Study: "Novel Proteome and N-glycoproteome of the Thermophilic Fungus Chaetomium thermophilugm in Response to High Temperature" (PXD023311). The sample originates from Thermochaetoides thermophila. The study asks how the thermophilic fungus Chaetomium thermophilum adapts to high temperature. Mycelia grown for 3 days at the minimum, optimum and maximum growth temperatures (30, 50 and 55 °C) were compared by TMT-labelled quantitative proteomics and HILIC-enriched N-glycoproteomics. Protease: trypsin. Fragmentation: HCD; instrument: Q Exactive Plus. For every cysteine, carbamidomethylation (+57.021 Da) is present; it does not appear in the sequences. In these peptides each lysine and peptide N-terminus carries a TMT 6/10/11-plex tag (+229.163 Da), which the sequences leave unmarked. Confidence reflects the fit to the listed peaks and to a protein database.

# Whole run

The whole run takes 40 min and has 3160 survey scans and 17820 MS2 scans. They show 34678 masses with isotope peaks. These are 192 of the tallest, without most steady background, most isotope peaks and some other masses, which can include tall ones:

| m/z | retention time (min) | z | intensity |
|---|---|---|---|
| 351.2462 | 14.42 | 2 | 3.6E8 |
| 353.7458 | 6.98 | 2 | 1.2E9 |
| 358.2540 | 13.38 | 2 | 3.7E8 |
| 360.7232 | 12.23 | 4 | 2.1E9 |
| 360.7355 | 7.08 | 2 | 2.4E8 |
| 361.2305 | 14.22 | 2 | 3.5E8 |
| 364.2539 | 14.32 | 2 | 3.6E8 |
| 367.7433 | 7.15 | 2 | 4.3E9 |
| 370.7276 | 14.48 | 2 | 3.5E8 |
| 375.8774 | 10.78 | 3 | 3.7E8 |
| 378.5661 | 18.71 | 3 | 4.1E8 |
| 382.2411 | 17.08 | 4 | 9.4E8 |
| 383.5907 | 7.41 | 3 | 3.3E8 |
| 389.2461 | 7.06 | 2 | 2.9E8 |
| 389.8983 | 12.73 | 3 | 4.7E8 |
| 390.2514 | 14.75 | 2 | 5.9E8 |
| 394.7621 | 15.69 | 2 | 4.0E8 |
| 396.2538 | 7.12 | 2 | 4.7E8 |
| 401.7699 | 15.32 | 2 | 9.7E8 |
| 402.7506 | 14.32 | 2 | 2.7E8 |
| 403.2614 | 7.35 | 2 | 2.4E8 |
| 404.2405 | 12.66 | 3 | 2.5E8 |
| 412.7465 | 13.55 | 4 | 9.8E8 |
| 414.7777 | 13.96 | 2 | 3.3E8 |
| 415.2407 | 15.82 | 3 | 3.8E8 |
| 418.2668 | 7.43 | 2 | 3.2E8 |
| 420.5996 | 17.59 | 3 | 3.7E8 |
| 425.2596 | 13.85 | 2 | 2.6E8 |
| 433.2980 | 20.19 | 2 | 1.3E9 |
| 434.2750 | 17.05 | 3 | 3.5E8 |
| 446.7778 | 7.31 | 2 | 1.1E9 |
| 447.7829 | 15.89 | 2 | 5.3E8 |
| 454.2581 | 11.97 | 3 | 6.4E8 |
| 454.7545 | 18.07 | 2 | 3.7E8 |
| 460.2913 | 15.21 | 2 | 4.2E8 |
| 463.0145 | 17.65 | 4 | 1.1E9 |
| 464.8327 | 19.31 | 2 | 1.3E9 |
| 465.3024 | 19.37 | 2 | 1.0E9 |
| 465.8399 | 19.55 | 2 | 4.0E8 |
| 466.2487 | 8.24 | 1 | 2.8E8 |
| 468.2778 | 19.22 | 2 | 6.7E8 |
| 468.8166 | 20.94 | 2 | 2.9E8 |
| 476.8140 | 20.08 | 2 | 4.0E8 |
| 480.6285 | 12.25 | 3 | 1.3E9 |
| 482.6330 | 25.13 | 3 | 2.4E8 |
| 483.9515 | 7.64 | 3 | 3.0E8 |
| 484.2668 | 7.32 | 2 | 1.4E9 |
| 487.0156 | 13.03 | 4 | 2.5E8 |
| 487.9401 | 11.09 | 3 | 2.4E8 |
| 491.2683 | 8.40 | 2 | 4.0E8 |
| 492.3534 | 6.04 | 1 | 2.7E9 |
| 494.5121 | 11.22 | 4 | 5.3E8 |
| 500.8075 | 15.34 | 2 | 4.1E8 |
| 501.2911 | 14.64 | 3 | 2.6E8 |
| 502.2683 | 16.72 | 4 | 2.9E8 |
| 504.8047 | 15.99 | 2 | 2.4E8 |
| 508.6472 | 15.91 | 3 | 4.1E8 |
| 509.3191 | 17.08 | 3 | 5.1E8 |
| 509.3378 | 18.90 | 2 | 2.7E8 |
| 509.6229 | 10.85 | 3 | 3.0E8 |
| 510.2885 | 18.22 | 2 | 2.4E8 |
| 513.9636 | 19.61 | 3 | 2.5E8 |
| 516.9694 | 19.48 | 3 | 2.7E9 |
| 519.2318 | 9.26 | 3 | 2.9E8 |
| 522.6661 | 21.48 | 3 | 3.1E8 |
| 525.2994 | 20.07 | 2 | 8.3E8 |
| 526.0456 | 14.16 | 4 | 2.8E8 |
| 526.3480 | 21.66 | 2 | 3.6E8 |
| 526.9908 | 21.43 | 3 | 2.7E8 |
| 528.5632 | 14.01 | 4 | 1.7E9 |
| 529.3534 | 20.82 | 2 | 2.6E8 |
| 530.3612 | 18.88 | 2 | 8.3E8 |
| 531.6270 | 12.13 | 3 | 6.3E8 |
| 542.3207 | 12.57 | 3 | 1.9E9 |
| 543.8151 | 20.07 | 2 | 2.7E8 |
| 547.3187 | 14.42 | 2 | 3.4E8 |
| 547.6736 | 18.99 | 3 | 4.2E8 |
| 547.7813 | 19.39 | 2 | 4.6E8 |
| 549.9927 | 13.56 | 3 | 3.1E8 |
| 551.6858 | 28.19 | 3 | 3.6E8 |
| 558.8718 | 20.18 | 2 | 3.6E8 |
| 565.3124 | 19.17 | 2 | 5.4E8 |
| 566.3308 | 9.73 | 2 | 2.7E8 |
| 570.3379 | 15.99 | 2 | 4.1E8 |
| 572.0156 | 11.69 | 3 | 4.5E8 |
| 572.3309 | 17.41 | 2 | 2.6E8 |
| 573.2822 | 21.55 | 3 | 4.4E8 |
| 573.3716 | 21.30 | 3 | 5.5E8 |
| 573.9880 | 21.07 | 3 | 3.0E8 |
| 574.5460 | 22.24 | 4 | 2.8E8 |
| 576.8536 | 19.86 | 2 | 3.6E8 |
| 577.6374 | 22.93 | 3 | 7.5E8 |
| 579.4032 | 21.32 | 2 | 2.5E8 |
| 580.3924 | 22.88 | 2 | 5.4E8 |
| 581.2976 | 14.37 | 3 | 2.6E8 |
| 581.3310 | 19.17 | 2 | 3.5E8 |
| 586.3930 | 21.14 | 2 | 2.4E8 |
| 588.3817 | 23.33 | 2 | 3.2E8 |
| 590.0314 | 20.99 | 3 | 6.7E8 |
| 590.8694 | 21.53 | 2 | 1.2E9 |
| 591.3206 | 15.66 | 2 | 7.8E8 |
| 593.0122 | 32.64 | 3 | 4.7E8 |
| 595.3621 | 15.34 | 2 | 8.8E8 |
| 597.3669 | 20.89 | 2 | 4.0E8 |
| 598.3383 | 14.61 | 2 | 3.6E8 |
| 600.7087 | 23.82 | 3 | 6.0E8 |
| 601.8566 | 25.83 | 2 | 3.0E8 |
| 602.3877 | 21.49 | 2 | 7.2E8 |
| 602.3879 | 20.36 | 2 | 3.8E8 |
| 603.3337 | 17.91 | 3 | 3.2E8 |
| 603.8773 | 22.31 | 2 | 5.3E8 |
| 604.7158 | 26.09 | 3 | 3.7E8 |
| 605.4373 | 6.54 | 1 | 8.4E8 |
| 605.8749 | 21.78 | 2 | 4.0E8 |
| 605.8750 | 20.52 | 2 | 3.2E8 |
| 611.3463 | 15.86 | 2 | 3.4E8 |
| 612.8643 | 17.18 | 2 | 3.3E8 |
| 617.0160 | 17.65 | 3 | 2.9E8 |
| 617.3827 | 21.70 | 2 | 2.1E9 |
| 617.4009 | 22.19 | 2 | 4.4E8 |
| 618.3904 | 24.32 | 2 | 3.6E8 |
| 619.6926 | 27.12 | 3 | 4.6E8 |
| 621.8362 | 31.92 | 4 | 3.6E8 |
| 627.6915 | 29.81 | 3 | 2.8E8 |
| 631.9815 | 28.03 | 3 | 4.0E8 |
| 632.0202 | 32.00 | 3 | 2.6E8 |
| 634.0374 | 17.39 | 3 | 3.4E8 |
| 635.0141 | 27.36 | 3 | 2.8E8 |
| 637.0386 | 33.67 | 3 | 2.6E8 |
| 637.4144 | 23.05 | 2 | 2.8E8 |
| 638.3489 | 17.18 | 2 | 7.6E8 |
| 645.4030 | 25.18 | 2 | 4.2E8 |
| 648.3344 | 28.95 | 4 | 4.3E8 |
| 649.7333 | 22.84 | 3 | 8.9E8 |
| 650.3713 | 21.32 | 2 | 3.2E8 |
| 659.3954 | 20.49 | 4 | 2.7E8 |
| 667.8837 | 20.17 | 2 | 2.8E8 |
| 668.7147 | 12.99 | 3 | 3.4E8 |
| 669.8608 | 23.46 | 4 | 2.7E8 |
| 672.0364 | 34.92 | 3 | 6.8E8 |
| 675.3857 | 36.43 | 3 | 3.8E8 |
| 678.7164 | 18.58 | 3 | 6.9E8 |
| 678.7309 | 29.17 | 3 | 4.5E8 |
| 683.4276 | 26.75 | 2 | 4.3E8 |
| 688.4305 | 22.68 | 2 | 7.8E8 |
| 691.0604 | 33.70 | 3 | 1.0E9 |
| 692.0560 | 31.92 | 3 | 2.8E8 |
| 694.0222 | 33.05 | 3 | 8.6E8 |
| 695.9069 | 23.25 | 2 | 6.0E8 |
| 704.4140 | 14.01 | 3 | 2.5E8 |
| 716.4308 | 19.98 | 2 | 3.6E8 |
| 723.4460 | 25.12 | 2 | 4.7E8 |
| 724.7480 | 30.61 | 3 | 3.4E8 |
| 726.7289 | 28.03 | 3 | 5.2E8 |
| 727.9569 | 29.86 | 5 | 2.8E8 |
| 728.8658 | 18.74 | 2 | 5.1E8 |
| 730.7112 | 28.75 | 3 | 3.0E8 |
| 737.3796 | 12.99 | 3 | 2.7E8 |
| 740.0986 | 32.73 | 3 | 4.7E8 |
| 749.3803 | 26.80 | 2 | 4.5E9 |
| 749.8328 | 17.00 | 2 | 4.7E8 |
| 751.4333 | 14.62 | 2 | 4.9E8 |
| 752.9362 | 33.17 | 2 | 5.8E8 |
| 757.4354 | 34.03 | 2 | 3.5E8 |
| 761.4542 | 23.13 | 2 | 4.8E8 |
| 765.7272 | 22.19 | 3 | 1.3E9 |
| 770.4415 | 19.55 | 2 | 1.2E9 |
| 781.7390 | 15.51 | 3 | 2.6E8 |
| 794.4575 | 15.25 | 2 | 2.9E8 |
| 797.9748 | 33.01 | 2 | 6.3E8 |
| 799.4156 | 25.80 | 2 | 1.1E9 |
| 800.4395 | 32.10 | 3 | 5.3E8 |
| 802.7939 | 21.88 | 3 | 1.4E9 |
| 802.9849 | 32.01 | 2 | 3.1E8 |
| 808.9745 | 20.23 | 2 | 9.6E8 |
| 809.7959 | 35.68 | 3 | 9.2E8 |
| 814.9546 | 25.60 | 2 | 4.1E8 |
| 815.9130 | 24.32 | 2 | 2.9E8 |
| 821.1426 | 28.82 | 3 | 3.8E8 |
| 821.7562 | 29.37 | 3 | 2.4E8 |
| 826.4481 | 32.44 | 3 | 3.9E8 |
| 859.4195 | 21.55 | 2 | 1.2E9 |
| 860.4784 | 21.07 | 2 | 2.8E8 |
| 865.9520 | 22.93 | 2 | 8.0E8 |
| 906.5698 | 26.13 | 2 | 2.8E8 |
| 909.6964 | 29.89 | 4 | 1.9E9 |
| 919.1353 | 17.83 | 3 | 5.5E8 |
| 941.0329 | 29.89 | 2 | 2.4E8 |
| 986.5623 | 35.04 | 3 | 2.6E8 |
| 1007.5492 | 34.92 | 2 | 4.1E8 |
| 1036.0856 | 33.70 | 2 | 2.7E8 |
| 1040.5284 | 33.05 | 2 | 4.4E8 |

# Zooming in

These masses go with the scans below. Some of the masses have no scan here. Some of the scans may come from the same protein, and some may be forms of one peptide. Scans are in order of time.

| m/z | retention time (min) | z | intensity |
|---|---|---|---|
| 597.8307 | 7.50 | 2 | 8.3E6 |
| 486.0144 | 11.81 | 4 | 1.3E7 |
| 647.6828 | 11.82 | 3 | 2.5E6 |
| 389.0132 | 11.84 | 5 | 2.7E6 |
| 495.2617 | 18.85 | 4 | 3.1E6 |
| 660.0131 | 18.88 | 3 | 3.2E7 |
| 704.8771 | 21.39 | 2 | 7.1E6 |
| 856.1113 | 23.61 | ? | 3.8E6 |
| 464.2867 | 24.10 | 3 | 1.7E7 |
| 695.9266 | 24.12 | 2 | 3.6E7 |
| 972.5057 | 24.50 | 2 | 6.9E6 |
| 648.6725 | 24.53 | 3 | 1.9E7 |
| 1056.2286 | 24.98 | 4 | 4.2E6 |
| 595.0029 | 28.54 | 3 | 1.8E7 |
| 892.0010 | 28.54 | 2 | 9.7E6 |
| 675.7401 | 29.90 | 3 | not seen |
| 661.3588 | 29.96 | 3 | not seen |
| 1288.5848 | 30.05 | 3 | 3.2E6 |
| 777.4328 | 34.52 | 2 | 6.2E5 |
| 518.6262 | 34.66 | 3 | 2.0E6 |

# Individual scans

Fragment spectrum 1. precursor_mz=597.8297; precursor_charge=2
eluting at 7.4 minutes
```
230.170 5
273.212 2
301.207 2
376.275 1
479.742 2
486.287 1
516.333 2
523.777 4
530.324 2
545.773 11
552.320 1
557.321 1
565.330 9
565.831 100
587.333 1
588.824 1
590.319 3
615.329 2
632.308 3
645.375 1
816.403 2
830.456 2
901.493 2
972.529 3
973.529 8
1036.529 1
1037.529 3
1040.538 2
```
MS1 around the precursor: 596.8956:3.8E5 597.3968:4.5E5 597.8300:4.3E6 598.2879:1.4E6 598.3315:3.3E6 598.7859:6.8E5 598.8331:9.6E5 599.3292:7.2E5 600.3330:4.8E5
Call: AGQEGM[+15.9949]K (90%)
From: Dihydrolipoamide dehydrogenase (CTHT_0048590, G0SB20, Chaetomium thermophilum)
What each peak is: 376.275: y1, 301.207: b1, 486.287: b3, 615.329: b4, 516.333: y3-CH4SO, 645.375: y4-CH4SO, 830.456: y6-CH4SO, 273.212: a1, 587.333: a4, 565.831: prec-CH4SO++, 588.824: prec-H2O++, 230.170: tag ion

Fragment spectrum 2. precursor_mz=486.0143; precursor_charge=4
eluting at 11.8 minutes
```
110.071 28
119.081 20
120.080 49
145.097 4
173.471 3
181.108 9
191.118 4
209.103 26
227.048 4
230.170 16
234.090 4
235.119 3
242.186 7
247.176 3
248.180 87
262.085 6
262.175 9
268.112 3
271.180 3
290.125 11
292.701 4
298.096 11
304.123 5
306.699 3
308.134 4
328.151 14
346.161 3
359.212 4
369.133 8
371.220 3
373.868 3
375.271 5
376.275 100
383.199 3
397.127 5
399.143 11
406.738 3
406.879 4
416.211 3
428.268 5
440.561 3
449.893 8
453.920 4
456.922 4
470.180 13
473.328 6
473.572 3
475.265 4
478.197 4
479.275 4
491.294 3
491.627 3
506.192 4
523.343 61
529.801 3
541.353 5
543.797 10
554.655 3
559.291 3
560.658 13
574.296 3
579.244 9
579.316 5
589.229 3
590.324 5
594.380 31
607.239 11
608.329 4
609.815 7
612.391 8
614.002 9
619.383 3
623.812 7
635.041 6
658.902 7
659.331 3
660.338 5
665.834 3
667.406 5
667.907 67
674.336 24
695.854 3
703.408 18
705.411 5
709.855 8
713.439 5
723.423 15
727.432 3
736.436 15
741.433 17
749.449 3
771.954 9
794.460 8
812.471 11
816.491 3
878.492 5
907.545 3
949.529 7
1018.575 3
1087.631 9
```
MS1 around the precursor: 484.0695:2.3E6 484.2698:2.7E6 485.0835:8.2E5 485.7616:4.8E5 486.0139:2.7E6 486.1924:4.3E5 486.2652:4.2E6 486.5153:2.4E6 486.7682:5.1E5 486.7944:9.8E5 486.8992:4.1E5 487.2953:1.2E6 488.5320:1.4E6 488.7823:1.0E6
Call: TCHAHPTLAEAFK (98%)
From: Dihydrolipoamide dehydrogenase (CTHT_0048590, G0SB20, Chaetomium thermophilum)
What each peak is: 376.275: y1, 523.343: y2, 262.175: y2++, 594.380: y3, 723.423: y4, 794.460: y5, 907.545: y6, 574.296: b8++, 383.199: b8+++, 609.815: b9++, 406.879: b9+++, 674.336: b10++, 449.893: b10+++, 709.855: b11++, 473.572: b11+++, 705.411: y4-H2O, 1087.631: y8-H2O, 346.161: int HAH, 369.133: int CHA, 506.192: int CHAH, 110.071: immonium H, 120.080: immonium F, 230.170: tag ion

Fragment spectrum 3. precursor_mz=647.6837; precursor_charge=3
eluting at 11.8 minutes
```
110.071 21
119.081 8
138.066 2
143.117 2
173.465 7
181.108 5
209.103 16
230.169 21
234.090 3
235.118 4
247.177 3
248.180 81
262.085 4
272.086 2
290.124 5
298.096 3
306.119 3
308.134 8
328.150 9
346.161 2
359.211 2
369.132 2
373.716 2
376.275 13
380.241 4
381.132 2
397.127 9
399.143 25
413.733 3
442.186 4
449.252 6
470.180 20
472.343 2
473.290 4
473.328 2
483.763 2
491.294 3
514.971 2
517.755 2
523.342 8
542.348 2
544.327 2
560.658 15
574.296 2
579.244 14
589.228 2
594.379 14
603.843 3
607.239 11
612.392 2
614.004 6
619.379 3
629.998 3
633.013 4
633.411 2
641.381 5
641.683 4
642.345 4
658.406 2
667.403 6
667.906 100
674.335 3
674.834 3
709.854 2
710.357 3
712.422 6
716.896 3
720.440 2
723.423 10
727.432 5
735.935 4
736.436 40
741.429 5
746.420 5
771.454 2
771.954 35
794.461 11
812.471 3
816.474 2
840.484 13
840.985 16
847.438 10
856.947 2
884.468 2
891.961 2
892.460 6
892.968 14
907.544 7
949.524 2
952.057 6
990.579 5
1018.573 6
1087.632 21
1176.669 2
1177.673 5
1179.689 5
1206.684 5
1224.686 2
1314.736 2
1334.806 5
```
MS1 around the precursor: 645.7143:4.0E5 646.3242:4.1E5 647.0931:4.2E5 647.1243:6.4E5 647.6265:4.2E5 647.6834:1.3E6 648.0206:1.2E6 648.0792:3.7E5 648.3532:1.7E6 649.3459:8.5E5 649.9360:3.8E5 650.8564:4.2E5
The same neutral mass as scan 2, at another charge and at about the same time. The peaks in common include scan 2's b10++, b11++, y1, y2, y3, y4, y5 and y6.
Call: TCHAHPTLAEAFK (99%)
From: Dihydrolipoamide dehydrogenase (CTHT_0048590, G0SB20, Chaetomium thermophilum)
What each peak is: 376.275: y1, 523.342: y2, 594.379: y3, 723.423: y4, 794.461: y5, 907.544: y6, 517.755: b7++, 574.296: b8++, 674.335: b10++, 709.854: b11++, 990.579: y7-H2O, 1087.632: y8-H2O, 1224.686: y9-H2O, 716.896: y11-H2O++, 641.683: prec-H2O+++, 110.071: immonium H, 230.169: tag ion, 674.834: b10++ iso1, 710.357: b11++ iso1

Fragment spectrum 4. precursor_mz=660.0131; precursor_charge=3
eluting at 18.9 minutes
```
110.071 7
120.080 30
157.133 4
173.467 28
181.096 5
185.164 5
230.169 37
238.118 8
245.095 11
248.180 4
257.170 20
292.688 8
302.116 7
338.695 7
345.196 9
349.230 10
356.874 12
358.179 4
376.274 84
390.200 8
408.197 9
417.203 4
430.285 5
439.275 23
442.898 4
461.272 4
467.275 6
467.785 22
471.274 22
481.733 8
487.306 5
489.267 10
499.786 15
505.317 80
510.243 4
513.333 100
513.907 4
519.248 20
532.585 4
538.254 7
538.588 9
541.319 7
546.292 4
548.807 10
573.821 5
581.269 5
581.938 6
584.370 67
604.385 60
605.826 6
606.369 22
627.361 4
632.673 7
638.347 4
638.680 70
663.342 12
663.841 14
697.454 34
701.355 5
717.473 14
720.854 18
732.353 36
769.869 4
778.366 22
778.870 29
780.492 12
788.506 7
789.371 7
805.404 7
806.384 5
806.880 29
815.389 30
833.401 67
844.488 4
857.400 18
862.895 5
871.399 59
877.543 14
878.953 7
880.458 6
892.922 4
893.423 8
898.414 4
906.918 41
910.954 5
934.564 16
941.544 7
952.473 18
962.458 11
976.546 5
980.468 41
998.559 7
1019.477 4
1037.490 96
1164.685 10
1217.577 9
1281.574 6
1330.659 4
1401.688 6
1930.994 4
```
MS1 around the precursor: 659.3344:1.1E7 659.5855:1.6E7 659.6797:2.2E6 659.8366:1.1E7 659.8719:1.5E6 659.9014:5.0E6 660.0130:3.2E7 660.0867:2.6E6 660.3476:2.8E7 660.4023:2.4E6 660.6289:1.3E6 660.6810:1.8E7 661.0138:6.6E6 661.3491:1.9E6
Call: CVGDATFGPM[+15.9949]LAHK (99%)
From: Dihydrolipoamide dehydrogenase (CTHT_0048590, G0SB20, Chaetomium thermophilum)
What each peak is: 376.274: y1, 513.333: y2, 257.170: y2++, 584.370: y3, 292.688: y3++, 697.454: y4, 349.230: y4++, 844.488: y5, 941.544: y6, 471.274: y6++, 998.559: y7, 499.786: y7++, 390.200: b1, 489.267: b2, 546.292: b3, 732.353: b5, 833.401: b6, 980.468: b7, 1037.490: b8, 1281.574: b10, 780.492: y5-CH4SO, 877.543: y6-CH4SO, 439.275: y6-CH4SO++, 934.564: y7-CH4SO, 467.785: y7-CH4SO++, 815.389: b6-H2O, 962.458: b7-H2O, 1019.477: b8-H2O, 1217.577: b10-CH4SO, 1330.659: b11-CH4SO, 461.272: a2, 805.404: a6, 952.473: a7, 638.680: prec-CH4SO+++, 245.095: int PM[+15.9949], 302.116: int GPM[+15.9949], 358.179: int PM[+15.9949]L, 110.071: immonium H, 120.080: immonium F, 230.169: tag ion

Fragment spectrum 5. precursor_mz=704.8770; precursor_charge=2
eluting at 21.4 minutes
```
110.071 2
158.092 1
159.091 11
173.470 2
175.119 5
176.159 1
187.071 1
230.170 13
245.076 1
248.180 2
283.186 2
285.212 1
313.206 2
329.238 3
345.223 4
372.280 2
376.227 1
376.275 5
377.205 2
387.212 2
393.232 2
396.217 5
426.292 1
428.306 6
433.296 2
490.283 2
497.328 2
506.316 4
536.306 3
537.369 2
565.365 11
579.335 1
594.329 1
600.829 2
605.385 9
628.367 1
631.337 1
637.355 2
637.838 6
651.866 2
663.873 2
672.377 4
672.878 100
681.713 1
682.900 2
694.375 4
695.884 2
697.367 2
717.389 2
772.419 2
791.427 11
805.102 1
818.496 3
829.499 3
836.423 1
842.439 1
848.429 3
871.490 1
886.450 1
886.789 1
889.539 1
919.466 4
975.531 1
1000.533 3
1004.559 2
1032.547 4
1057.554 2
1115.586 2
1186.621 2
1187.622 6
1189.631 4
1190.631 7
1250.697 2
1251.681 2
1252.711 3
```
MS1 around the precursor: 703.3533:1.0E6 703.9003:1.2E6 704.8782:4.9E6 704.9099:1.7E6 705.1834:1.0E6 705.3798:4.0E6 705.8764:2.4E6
Call: M[+15.9949]LAMGSVEGLR (90%)
From: ABC transporter domain-containing protein (CTHT_0043490, G0S8U8, Chaetomium thermophilum)
What each peak is: 175.119: y1, 345.223: y3, 717.389: y7, 848.429: y8, 919.466: y9, 1032.547: y10, 377.205: b1, 490.283: b2, 836.423: b6, 158.092: y1-NH3, 426.292: b2-CH4SO, 497.328: b3-CH4SO, 628.367: b4-CH4SO, 772.419: b6-CH4SO, 871.490: b7-CH4SO, 1000.533: b8-CH4SO, 1057.554: b9-CH4SO, 672.878: prec-CH4SO++, 230.170: tag ion

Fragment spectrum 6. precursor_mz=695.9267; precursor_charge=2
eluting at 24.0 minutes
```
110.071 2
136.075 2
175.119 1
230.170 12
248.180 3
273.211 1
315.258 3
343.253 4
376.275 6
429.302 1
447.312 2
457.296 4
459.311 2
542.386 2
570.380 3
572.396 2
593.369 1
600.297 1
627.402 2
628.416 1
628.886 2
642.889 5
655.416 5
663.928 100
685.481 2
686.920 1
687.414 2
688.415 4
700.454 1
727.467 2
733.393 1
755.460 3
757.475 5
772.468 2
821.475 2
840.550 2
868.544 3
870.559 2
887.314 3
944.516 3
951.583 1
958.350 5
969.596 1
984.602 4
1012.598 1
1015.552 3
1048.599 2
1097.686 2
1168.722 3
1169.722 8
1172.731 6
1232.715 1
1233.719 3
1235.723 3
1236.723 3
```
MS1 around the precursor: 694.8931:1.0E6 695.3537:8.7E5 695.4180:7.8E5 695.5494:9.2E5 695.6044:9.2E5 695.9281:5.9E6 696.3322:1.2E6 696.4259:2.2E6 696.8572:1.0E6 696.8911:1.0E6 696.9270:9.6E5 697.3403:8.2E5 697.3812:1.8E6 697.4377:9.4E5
Call: LNLGQLM[+15.9949]K (99%)
From: Dihydrolipoamide dehydrogenase (CTHT_0048590, G0SB20, Chaetomium thermophilum)
What each peak is: 376.275: y1, 821.475: y5, 1048.599: y7, 343.253: b1, 457.296: b2, 570.380: b3, 627.402: b4, 755.460: b5, 868.544: b6, 459.311: y2-CH4SO, 572.396: y3-CH4SO, 700.454: y4-CH4SO, 757.475: y5-CH4SO, 870.559: y6-CH4SO, 984.602: y7-CH4SO, 951.583: b7-CH4SO, 315.258: a1, 429.302: a2, 542.386: a3, 727.467: a5, 840.550: a6, 663.928: prec-CH4SO++, 686.920: prec-H2O++, 687.414: prec-NH3++, 230.170: tag ion

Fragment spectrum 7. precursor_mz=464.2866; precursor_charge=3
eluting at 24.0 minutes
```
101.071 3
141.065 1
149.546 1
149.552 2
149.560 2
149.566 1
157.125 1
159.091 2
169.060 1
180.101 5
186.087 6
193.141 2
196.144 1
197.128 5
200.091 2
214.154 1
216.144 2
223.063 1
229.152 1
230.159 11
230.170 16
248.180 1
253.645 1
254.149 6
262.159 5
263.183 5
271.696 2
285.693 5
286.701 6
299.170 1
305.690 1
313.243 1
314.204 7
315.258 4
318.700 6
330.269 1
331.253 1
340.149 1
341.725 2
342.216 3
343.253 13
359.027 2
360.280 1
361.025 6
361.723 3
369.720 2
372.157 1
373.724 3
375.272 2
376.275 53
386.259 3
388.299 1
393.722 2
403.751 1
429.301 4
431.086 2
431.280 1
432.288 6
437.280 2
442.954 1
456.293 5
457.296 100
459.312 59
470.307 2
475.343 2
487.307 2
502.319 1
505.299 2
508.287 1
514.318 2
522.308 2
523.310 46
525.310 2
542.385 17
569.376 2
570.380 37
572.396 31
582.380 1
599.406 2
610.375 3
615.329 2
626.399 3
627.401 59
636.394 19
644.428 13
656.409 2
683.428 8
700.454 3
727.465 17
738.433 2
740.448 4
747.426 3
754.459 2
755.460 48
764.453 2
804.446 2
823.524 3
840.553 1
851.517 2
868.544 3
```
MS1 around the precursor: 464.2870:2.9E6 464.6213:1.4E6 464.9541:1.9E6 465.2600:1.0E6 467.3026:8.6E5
The same neutral mass as scan 6, in a different charge state and at about the same time. Recurring here: that scan's b1, b2, b3, b4, b5, b6 and y1.
Call: LNLGQLM[+15.9949]K (99%)
From: Dihydrolipoamide dehydrogenase (CTHT_0048590, G0SB20, Chaetomium thermophilum)
What each peak is: 376.275: y1, 523.310: y2, 262.159: y2++, 636.394: y3, 318.700: y3++, 764.453: y4, 343.253: b1, 457.296: b2, 570.380: b3, 627.401: b4, 755.460: b5, 868.544: b6, 459.312: y2-CH4SO, 505.299: y2-H2O, 230.159: y2-CH4SO++, 253.645: y2-NH3++, 572.396: y3-CH4SO, 286.701: y3-CH4SO++, 700.454: y4-CH4SO, 747.426: y4-NH3, 804.446: y5-NH3, 610.375: b4-NH3, 738.433: b5-NH3, 851.517: b6-NH3, 315.258: a1, 429.301: a2, 542.385: a3, 599.406: a4, 727.465: a5, 840.553: a6, 442.954: prec-CH4SO+++, 186.087: int GQ, 299.170: int LGQ, 101.071: immonium Q, 230.170: tag ion

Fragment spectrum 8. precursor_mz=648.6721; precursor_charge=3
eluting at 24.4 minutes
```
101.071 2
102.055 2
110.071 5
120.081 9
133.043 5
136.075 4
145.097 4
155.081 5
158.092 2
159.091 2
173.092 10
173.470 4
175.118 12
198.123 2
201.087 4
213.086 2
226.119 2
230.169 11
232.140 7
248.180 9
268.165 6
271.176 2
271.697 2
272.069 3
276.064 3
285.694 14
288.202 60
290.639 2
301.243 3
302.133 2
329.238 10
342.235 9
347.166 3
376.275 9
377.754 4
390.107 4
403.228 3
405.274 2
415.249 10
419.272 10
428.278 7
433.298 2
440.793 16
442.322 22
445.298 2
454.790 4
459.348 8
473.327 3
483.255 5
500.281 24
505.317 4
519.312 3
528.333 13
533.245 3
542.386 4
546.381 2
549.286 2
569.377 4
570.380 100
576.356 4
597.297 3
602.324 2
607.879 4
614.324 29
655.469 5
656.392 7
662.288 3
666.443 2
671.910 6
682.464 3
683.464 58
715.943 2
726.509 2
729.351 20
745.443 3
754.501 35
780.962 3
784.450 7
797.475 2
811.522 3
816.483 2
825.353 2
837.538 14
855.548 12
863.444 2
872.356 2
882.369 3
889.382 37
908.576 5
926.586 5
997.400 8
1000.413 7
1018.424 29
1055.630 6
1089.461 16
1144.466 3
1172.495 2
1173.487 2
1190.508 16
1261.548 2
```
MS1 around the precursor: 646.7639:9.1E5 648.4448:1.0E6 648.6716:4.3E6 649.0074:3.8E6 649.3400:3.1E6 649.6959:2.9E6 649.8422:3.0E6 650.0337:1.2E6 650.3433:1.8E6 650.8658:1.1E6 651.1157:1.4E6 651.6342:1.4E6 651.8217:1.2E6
Call: VLQLATAECDNPDIR (99%)
From: AP complex subunit beta (CTHT_0019150, G0S302, Chaetomium thermophilum)
What each peak is: 175.118: y1, 288.202: y2, 403.228: y3, 500.281: y4, 614.324: y5, 729.351: y6, 889.382: y7, 1018.424: y8, 1089.461: y9, 1190.508: y10, 1261.548: y11, 329.238: b1, 442.322: b2, 570.380: b3, 683.464: b4, 754.501: b5, 855.548: b6, 926.586: b7, 1055.630: b8, 158.092: y1-NH3, 271.176: y2-NH3, 483.255: y4-NH3, 597.297: y5-NH3, 872.356: y7-NH3, 1000.413: y8-H2O, 1172.495: y10-H2O, 1173.487: y10-NH3, 666.443: b4-NH3, 837.538: b6-H2O, 908.576: b7-H2O, 301.243: a1, 542.386: a3, 655.469: a4, 726.509: a5, 145.097: int AT-CO, 155.081: int AT-H2O, 173.092: int AT, 201.087: int AE, 213.086: int PD, 276.064: int CD, 302.133: int TAE, 390.107: int CDN, 101.071: immonium Q, 102.055: immonium E, 133.043: immonium C(cam), 230.169: tag ion

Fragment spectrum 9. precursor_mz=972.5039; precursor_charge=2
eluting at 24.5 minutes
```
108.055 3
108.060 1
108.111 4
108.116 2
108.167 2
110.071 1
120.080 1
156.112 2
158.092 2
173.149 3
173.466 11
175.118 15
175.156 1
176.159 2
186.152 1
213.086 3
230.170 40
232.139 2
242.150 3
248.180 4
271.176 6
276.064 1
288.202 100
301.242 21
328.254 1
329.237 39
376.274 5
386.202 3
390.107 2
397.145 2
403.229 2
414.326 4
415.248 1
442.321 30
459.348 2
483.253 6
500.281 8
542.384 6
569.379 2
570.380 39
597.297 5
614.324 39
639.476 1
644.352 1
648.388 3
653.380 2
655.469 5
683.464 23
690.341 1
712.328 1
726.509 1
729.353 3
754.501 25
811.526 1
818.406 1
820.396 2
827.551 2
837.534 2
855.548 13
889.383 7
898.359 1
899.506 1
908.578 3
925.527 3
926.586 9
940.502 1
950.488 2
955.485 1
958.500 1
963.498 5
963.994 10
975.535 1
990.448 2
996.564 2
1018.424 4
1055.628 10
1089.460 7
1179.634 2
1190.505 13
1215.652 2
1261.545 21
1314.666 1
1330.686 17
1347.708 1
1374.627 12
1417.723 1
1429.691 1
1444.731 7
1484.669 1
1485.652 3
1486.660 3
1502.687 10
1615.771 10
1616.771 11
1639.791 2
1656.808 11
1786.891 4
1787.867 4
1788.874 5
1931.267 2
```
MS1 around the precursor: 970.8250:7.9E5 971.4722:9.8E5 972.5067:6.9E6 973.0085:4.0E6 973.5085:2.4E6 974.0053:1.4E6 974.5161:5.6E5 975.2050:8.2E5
The same neutral mass as scan 8, in a different charge state and at about the same time. Recurring here: scan 8's y4, y5, y6, y7, y8, y9, y10 and y11.
Call: VLQLATAECDNPDIR (99%)
From: AP complex subunit beta (CTHT_0019150, G0S302, Chaetomium thermophilum)
What each peak is: 175.118: y1, 288.202: y2, 403.229: y3, 500.281: y4, 614.324: y5, 729.353: y6, 889.383: y7, 1018.424: y8, 1089.460: y9, 1190.505: y10, 1261.545: y11, 1374.627: y12, 1502.687: y13, 1615.771: y14, 329.237: b1, 442.321: b2, 570.380: b3, 683.464: b4, 754.501: b5, 855.548: b6, 926.586: b7, 1055.628: b8, 1215.652: b9, 1330.686: b10, 1444.731: b11, 1656.808: b13, 158.092: y1-NH3, 271.176: y2-NH3, 386.202: y3-NH3, 483.253: y4-NH3, 597.297: y5-NH3, 712.328: y6-NH3, 1484.669: y13-H2O, 1485.652: y13-NH3, 837.534: b6-H2O, 908.578: b7-H2O, 1639.791: b13-NH3, 301.242: a1, 414.326: a2, 542.384: a3, 655.469: a4, 726.509: a5, 827.551: a6, 963.498: prec-H2O++, 963.994: prec-NH3++, 213.086: int PD, 242.150: int LQ, 276.064: int CD, 390.107: int CDN, 230.170: tag ion, 1486.660: y13-NH3 iso1, 1616.771: y14 iso1

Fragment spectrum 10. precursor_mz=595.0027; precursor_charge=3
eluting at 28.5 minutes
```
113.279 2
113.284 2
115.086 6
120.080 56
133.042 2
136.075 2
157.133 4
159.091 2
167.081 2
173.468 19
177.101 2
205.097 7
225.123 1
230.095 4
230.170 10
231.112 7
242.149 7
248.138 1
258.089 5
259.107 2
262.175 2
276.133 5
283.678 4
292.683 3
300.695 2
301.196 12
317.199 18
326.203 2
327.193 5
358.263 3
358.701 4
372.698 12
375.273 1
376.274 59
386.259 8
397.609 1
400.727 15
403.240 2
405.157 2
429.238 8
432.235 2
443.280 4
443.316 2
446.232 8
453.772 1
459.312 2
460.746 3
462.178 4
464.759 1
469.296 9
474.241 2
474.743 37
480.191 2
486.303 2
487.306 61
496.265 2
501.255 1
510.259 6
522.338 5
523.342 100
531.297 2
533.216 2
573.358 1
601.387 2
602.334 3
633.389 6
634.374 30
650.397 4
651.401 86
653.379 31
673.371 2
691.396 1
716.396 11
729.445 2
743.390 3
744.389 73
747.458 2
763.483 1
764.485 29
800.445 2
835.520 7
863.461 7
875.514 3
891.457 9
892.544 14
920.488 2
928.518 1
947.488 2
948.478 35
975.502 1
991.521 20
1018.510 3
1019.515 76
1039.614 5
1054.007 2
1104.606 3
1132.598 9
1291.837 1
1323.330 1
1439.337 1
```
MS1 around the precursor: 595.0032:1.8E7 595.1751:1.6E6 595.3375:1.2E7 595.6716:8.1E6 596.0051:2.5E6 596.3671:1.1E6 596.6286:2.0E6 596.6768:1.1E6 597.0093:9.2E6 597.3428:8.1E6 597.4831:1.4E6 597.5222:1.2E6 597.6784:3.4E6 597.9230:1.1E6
Call: GVTPCFGAIQFK (99%)
From: ABC transporter domain-containing protein (CTHT_0043490, G0S8U8, Chaetomium thermophilum)
What each peak is: 376.274: y1, 523.342: y2, 262.175: y2++, 651.401: y3, 326.203: y3++, 764.485: y4, 835.520: y5, 892.544: y6, 1039.614: y7, 386.259: b2, 487.306: b3, 744.389: b5, 891.457: b6, 948.478: b7, 1019.515: b8, 1132.598: b9, 633.389: y3-H2O, 634.374: y3-NH3, 747.458: y4-NH3, 875.514: y6-NH3, 469.296: b3-H2O, 358.263: a2, 459.312: a3, 716.396: a5, 863.461: a6, 920.488: a7, 991.521: a8, 1104.606: a9, 177.101: int FG-CO, 205.097: int FG, 230.095: int PC-CO, 242.149: int IQ, 248.138: int QF-CO, 258.089: int PC, 276.133: int QF, 405.157: int PCF, 462.178: int PCFG, 533.216: int PCFGA, 120.080: immonium F, 133.042: immonium C(cam), 230.170: tag ion

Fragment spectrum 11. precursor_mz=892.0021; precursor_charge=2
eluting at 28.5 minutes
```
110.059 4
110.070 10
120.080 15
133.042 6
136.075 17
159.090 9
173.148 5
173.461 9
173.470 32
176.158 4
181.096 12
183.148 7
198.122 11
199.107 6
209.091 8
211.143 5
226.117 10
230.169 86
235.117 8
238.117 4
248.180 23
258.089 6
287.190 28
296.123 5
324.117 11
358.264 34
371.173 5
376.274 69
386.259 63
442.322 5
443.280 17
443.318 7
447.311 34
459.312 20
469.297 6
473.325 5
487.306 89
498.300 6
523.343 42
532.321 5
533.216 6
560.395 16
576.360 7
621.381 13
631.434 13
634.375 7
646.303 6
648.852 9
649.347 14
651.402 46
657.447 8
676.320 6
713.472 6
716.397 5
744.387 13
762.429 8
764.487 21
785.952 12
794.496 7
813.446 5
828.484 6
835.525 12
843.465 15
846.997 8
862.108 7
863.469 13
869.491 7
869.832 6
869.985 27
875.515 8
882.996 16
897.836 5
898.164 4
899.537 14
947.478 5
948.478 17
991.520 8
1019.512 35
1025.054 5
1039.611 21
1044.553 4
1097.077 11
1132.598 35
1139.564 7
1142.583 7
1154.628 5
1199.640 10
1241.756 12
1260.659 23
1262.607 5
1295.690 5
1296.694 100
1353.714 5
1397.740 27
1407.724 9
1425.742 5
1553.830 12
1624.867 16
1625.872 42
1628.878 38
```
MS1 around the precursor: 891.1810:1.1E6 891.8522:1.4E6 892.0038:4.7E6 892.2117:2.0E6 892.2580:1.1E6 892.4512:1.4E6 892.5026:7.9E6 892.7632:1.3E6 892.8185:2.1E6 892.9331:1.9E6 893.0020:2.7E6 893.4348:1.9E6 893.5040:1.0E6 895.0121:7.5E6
The same neutral mass as scan 10, in a different charge state and at about the same time. The peaks in common include that scan's b8, b9, y1, y2, y3, y4, y5 and y7.
Call: GVTPCFGAIQFK (99%)
From: ABC transporter domain-containing protein (CTHT_0043490, G0S8U8, Chaetomium thermophilum)
What each peak is: 376.274: y1, 523.343: y2, 651.402: y3, 764.487: y4, 835.525: y5, 1039.611: y7, 1199.640: y8, 1296.694: y9, 648.852: y9++, 1397.740: y10, 287.190: b1, 386.259: b2, 487.306: b3, 744.387: b5, 948.478: b7, 1019.512: b8, 1132.598: b9, 1260.659: b10, 1407.724: b11, 634.375: y3-NH3, 875.515: y6-NH3, 469.297: b3-H2O, 358.264: a2, 459.312: a3, 716.397: a5, 991.520: a8, 882.996: prec-H2O++, 181.096: int TP-H2O, 199.107: int TP, 258.089: int PC, 533.216: int PCFGA, 646.303: int PCFGAI, 120.080: immonium F, 133.042: immonium C(cam), 230.169: tag ion, 649.347: y9++ iso1

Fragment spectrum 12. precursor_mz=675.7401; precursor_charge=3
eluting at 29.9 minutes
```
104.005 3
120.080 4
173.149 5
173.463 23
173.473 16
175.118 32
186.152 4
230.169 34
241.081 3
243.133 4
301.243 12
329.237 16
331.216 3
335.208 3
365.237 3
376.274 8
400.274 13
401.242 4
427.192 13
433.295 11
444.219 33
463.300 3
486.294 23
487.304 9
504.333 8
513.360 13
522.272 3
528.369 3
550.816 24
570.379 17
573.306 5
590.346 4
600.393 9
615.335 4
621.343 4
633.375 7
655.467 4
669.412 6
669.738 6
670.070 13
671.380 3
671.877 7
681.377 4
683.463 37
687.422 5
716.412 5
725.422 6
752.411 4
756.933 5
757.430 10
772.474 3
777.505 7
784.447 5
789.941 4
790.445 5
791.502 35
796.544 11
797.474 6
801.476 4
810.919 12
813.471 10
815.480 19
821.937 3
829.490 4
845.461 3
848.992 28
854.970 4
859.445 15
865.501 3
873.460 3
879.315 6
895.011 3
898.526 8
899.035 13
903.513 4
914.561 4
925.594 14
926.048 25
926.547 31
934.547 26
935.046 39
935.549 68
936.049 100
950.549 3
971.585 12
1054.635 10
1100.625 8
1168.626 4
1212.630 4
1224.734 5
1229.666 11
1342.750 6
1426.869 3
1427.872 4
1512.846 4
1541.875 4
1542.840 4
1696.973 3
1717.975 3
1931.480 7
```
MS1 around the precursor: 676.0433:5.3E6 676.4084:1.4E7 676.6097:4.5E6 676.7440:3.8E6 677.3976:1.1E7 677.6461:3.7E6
Call: VALGLLEEGLKPGDR (99%)
From: Uncharacterized protein (CTHT_0052510, G0SDP5, Chaetomium thermophilum)
What each peak is: 175.118: y1, 444.219: y4, 801.476: y5, 401.242: y5++, 914.561: y6, 971.585: y7, 486.294: y7++, 1100.625: y8, 550.816: y8++, 1229.666: y9, 615.335: y9++, 1342.750: y10, 671.877: y10++, 1512.846: y12, 756.933: y12++, 813.471: y13++, 1696.973: y14, 848.992: y14++, 329.237: b1, 400.274: b2, 513.360: b3, 570.379: b4, 683.463: b5, 796.544: b6, 925.594: b7, 1054.635: b8, 1224.734: b10, 791.502: b11++, 926.048: b14++, 427.192: y4-NH3, 784.447: y5-NH3, 1212.630: y9-NH3, 301.243: a1, 655.467: a5, 669.738: prec-H2O+++, 670.070: prec-NH3+++, 243.133: int LE, 528.369: int GLK, 230.169: tag ion, 926.547: b14++ iso1

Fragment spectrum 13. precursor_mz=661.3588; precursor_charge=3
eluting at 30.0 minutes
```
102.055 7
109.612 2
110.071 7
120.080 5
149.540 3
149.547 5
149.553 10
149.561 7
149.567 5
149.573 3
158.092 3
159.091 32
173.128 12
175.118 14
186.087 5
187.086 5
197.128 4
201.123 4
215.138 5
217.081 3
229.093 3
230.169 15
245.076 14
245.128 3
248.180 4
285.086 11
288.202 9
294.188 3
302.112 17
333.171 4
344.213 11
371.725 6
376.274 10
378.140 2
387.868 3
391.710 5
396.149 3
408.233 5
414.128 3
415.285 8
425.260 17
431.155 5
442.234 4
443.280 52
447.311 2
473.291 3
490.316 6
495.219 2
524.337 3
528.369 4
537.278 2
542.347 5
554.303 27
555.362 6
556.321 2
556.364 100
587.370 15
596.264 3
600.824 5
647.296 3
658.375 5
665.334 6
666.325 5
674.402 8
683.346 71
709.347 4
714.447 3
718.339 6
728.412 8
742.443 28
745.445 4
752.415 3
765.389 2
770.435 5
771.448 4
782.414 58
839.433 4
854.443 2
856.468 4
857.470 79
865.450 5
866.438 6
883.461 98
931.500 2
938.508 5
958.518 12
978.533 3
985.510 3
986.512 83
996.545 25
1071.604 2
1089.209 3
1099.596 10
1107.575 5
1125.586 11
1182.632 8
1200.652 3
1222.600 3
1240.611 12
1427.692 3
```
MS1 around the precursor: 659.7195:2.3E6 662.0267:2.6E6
Call: NVLWDELTVEEHIR (90%)
From: ABC transporter domain-containing protein (CTHT_0043490, G0S8U8, Chaetomium thermophilum)
What each peak is: 175.118: y1, 288.202: y2, 425.260: y3, 554.303: y4, 683.346: y5, 782.414: y6, 391.710: y6++, 883.461: y7, 442.234: y7++, 996.545: y8, 1125.586: y9, 1240.611: y10, 344.213: b1, 443.280: b2, 556.364: b3, 742.443: b4, 857.470: b5, 986.512: b6, 1099.596: b7, 1200.652: b8, 158.092: y1-NH3, 408.233: y3-NH3, 537.278: y4-NH3, 665.334: y5-H2O, 666.325: y5-NH3, 333.171: y5-H2O++, 765.389: y6-NH3, 865.450: y7-H2O, 866.438: y7-NH3, 978.533: y8-H2O, 1107.575: y9-H2O, 1222.600: y10-H2O, 1182.632: b8-H2O, 415.285: a2, 528.369: a3, 714.447: a4, 958.518: a6, 1071.604: a7, 173.128: int TV-CO, 197.128: int LT-H2O, 201.123: int TV, 215.138: int LT, 217.081: int DE-CO, 245.076: int DE, 302.112: int WD, 378.140: int EEH-H2O, 396.149: int EEH, 431.155: int WDE, 495.219: int VEEH, 102.055: immonium E, 110.071: immonium H, 159.091: immonium W, 230.169: tag ion

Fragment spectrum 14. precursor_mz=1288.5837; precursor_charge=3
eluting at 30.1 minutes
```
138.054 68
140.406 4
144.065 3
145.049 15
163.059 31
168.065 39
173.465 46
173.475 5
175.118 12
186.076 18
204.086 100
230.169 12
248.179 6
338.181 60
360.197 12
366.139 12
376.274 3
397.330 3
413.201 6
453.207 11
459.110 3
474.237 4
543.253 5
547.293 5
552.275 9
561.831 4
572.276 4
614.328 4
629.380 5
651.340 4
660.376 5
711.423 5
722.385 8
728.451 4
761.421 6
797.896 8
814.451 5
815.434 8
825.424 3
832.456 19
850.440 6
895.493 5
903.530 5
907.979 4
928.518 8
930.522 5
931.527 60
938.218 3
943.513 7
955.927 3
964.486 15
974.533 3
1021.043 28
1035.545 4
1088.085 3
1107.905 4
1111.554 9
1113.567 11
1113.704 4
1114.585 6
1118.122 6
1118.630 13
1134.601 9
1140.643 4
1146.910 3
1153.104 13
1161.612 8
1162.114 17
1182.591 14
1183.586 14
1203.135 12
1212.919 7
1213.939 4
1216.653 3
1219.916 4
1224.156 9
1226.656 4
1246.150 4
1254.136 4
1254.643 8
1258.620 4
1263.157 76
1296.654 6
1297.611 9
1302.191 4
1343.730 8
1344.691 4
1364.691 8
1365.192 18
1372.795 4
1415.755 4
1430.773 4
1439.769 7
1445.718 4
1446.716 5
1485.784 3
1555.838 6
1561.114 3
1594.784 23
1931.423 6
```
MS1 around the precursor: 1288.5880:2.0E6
Call: N[+1540.5285]ITAVPSLDAFNQAVVDYR isolated at M+1 (90%)
From: ABC transporter domain-containing protein (CTHT_0043490, G0S8U8, Chaetomium thermophilum)
What each peak is: 175.118: y1, 338.181: y2, 453.207: y3, 552.275: y4, 651.340: y5, 722.385: y6, 850.440: y7, 964.486: y8, 1111.554: y9, 1182.591: y10, 1297.611: y11, 1594.784: y14, 797.896: y14++, 629.380: b4, 728.451: b5, 1140.643: b9, 474.237: y8-NH3++, 711.423: b5-NH3, 895.493: b7-NH3, 138.054: HexNAc fragment oxonium, 144.065: HexNAc fragment oxonium, 168.065: HexNAc-2H2O oxonium, 186.076: HexNAc-H2O oxonium, 204.086: HexNAc oxonium, 366.139: HexHexNAc oxonium, 1161.612: Y0++, 1263.157: Y1++, 1364.691: Y2++, 1445.718: Y3++, 413.201: int PSLD, 230.169: tag ion, 1162.114: Y0++ iso1, 1183.586: y10 iso1, 1365.192: Y2++ iso1

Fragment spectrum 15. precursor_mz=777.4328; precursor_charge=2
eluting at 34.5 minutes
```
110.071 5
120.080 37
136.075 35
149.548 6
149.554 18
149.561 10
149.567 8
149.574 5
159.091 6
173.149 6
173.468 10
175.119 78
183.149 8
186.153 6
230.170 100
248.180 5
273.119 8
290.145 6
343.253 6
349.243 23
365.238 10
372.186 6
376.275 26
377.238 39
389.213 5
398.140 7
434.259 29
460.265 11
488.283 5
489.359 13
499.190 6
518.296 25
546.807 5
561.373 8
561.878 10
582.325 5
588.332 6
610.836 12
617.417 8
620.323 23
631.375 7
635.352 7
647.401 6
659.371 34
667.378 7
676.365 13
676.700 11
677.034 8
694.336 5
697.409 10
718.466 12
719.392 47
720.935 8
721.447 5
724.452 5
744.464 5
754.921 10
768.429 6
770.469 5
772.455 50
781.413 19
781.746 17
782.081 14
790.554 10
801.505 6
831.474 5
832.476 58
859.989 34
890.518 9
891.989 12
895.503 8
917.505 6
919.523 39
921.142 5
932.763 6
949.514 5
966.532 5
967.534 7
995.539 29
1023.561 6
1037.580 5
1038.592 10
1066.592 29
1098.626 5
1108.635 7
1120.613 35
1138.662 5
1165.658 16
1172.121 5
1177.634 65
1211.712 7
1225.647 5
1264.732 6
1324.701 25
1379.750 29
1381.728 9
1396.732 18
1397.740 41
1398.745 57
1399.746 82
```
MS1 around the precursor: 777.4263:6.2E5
Call: FGPGAIFFVVDR (99%)
From: Uncharacterized protein (CTHT_0052510, G0SDP5, Chaetomium thermophilum)
What each peak is: 175.119: y1, 290.145: y2, 389.213: y3, 488.283: y4, 635.352: y5, 895.503: y7, 966.532: y8, 1023.561: y9, 1120.613: y10, 1177.634: y11, 377.238: b1, 434.259: b2, 588.332: b4, 659.371: b5, 772.455: b6, 919.523: b7, 1066.592: b8, 1165.658: b9, 1264.732: b10, 1379.750: b11, 273.119: y2-NH3, 372.186: y3-NH3, 949.514: y8-NH3, 349.243: a1, 631.375: a5, 744.464: a6, 1038.592: a8, 768.429: prec-H2O++, 120.080: immonium F, 230.170: tag ion

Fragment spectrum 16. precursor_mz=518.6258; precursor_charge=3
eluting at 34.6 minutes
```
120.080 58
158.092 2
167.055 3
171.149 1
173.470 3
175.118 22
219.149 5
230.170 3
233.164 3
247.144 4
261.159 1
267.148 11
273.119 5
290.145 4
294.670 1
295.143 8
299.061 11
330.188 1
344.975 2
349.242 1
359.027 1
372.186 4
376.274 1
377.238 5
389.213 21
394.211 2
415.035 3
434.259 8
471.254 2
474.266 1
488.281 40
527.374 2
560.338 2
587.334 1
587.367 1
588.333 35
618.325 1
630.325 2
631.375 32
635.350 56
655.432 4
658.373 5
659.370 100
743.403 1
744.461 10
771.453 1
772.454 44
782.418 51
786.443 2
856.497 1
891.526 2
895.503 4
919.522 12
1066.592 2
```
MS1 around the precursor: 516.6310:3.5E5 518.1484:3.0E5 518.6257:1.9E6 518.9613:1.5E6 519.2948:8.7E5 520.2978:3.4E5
Same neutral mass as scan 15, at another charge and at about the same time. Shared peaks include that scan's b7, b8, y1, y2, y3, y4, y5 and y7.
Call: FGPGAIFFVVDR (99%)
From: Uncharacterized protein (CTHT_0052510, G0SDP5, Chaetomium thermophilum)
What each peak is: 175.118: y1, 290.145: y2, 389.213: y3, 488.281: y4, 635.350: y5, 782.418: y6, 895.503: y7, 377.238: b1, 434.259: b2, 588.333: b4, 659.370: b5, 772.454: b6, 919.522: b7, 1066.592: b8, 158.092: y1-NH3, 273.119: y2-NH3, 372.186: y3-NH3, 471.254: y4-NH3, 618.325: y5-NH3, 349.242: a1, 560.338: a4, 631.375: a5, 744.461: a6, 891.526: a7, 219.149: int FV-CO, 233.164: int IF-CO, 247.144: int FV, 261.159: int IF, 267.148: int FF-CO, 295.143: int FF, 394.211: int FFV, 120.080: immonium F, 230.170: tag ion
Likely also present: IIAQIQAIVAER (3+), giving 474.266: y4, 527.374: b3, 655.432: b4, 786.443: y7

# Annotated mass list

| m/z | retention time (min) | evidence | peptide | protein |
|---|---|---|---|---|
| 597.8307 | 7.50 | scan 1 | AGQEGM[+15.9949]K | CTHT_0048590 |
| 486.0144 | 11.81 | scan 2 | TCHAHPTLAEAFK | CTHT_0048590 |
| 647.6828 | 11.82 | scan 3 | TCHAHPTLAEAFK | CTHT_0048590 |
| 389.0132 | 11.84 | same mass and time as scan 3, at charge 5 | TCHAHPTLAEAFK | CTHT_0048590 |
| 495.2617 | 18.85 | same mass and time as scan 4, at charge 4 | CVGDATFGPM[+15.9949]LAHK | CTHT_0048590 |
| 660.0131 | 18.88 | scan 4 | CVGDATFGPM[+15.9949]LAHK | CTHT_0048590 |
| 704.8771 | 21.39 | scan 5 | M[+15.9949]LAMGSVEGLR | ABC transporter domain-containing protein (G0S8U8) |
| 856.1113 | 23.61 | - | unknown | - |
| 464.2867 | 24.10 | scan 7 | LNLGQLM[+15.9949]K | CTHT_0048590 |
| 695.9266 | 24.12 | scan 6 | LNLGQLM[+15.9949]K | CTHT_0048590 |
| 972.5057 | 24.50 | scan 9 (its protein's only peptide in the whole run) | VLQLATAECDNPDIR | AP complex subunit beta (G0S302) (rests on one peptide) |
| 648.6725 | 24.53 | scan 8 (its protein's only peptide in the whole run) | VLQLATAECDNPDIR | AP complex subunit beta (G0S302) (rests on one peptide) |
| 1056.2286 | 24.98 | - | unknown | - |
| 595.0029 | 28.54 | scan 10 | GVTPCFGAIQFK | ABC transporter domain-containing protein (G0S8U8) |
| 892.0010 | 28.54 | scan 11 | GVTPCFGAIQFK | ABC transporter domain-containing protein (G0S8U8) |
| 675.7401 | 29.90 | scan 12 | VALGLLEEGLKPGDR | Uncharacterized protein (G0SDP5) |
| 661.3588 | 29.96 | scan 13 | NVLWDELTVEEHIR | ABC transporter domain-containing protein (G0S8U8) |
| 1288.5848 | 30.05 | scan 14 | N[+1540.5285]ITAVPSLDAFNQAVVDYR isolated at M+1 | ABC transporter domain-containing protein (G0S8U8) |
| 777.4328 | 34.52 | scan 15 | FGPGAIFFVVDR | Uncharacterized protein (G0SDP5) |
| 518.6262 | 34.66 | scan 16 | FGPGAIFFVVDR | Uncharacterized protein (G0SDP5) |

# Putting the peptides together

- Scans 1, 2, 3, 4, 6 and 7: 4 peptides of Dihydrolipoamide dehydrogenase (CTHT_0048590, G0SB20, Chaetomium thermophilum). These scans cover residues 58-64, 115-122, 348-361 and 479-491 of its 504 residues.
- Scans 5, 10, 11, 13 and 14: 4 peptides of ABC transporter domain-containing protein (CTHT_0043490, G0S8U8, Chaetomium thermophilum). These scans cover residues 133-144, 553-566, 926-944 and 1488-1498 of its 1631 residues.
- Scans 12, 15 and 16: 2 peptides of Uncharacterized protein (CTHT_0052510, G0SDP5, Chaetomium thermophilum). These scans cover residues 57-71 and 462-473 of its 590 residues.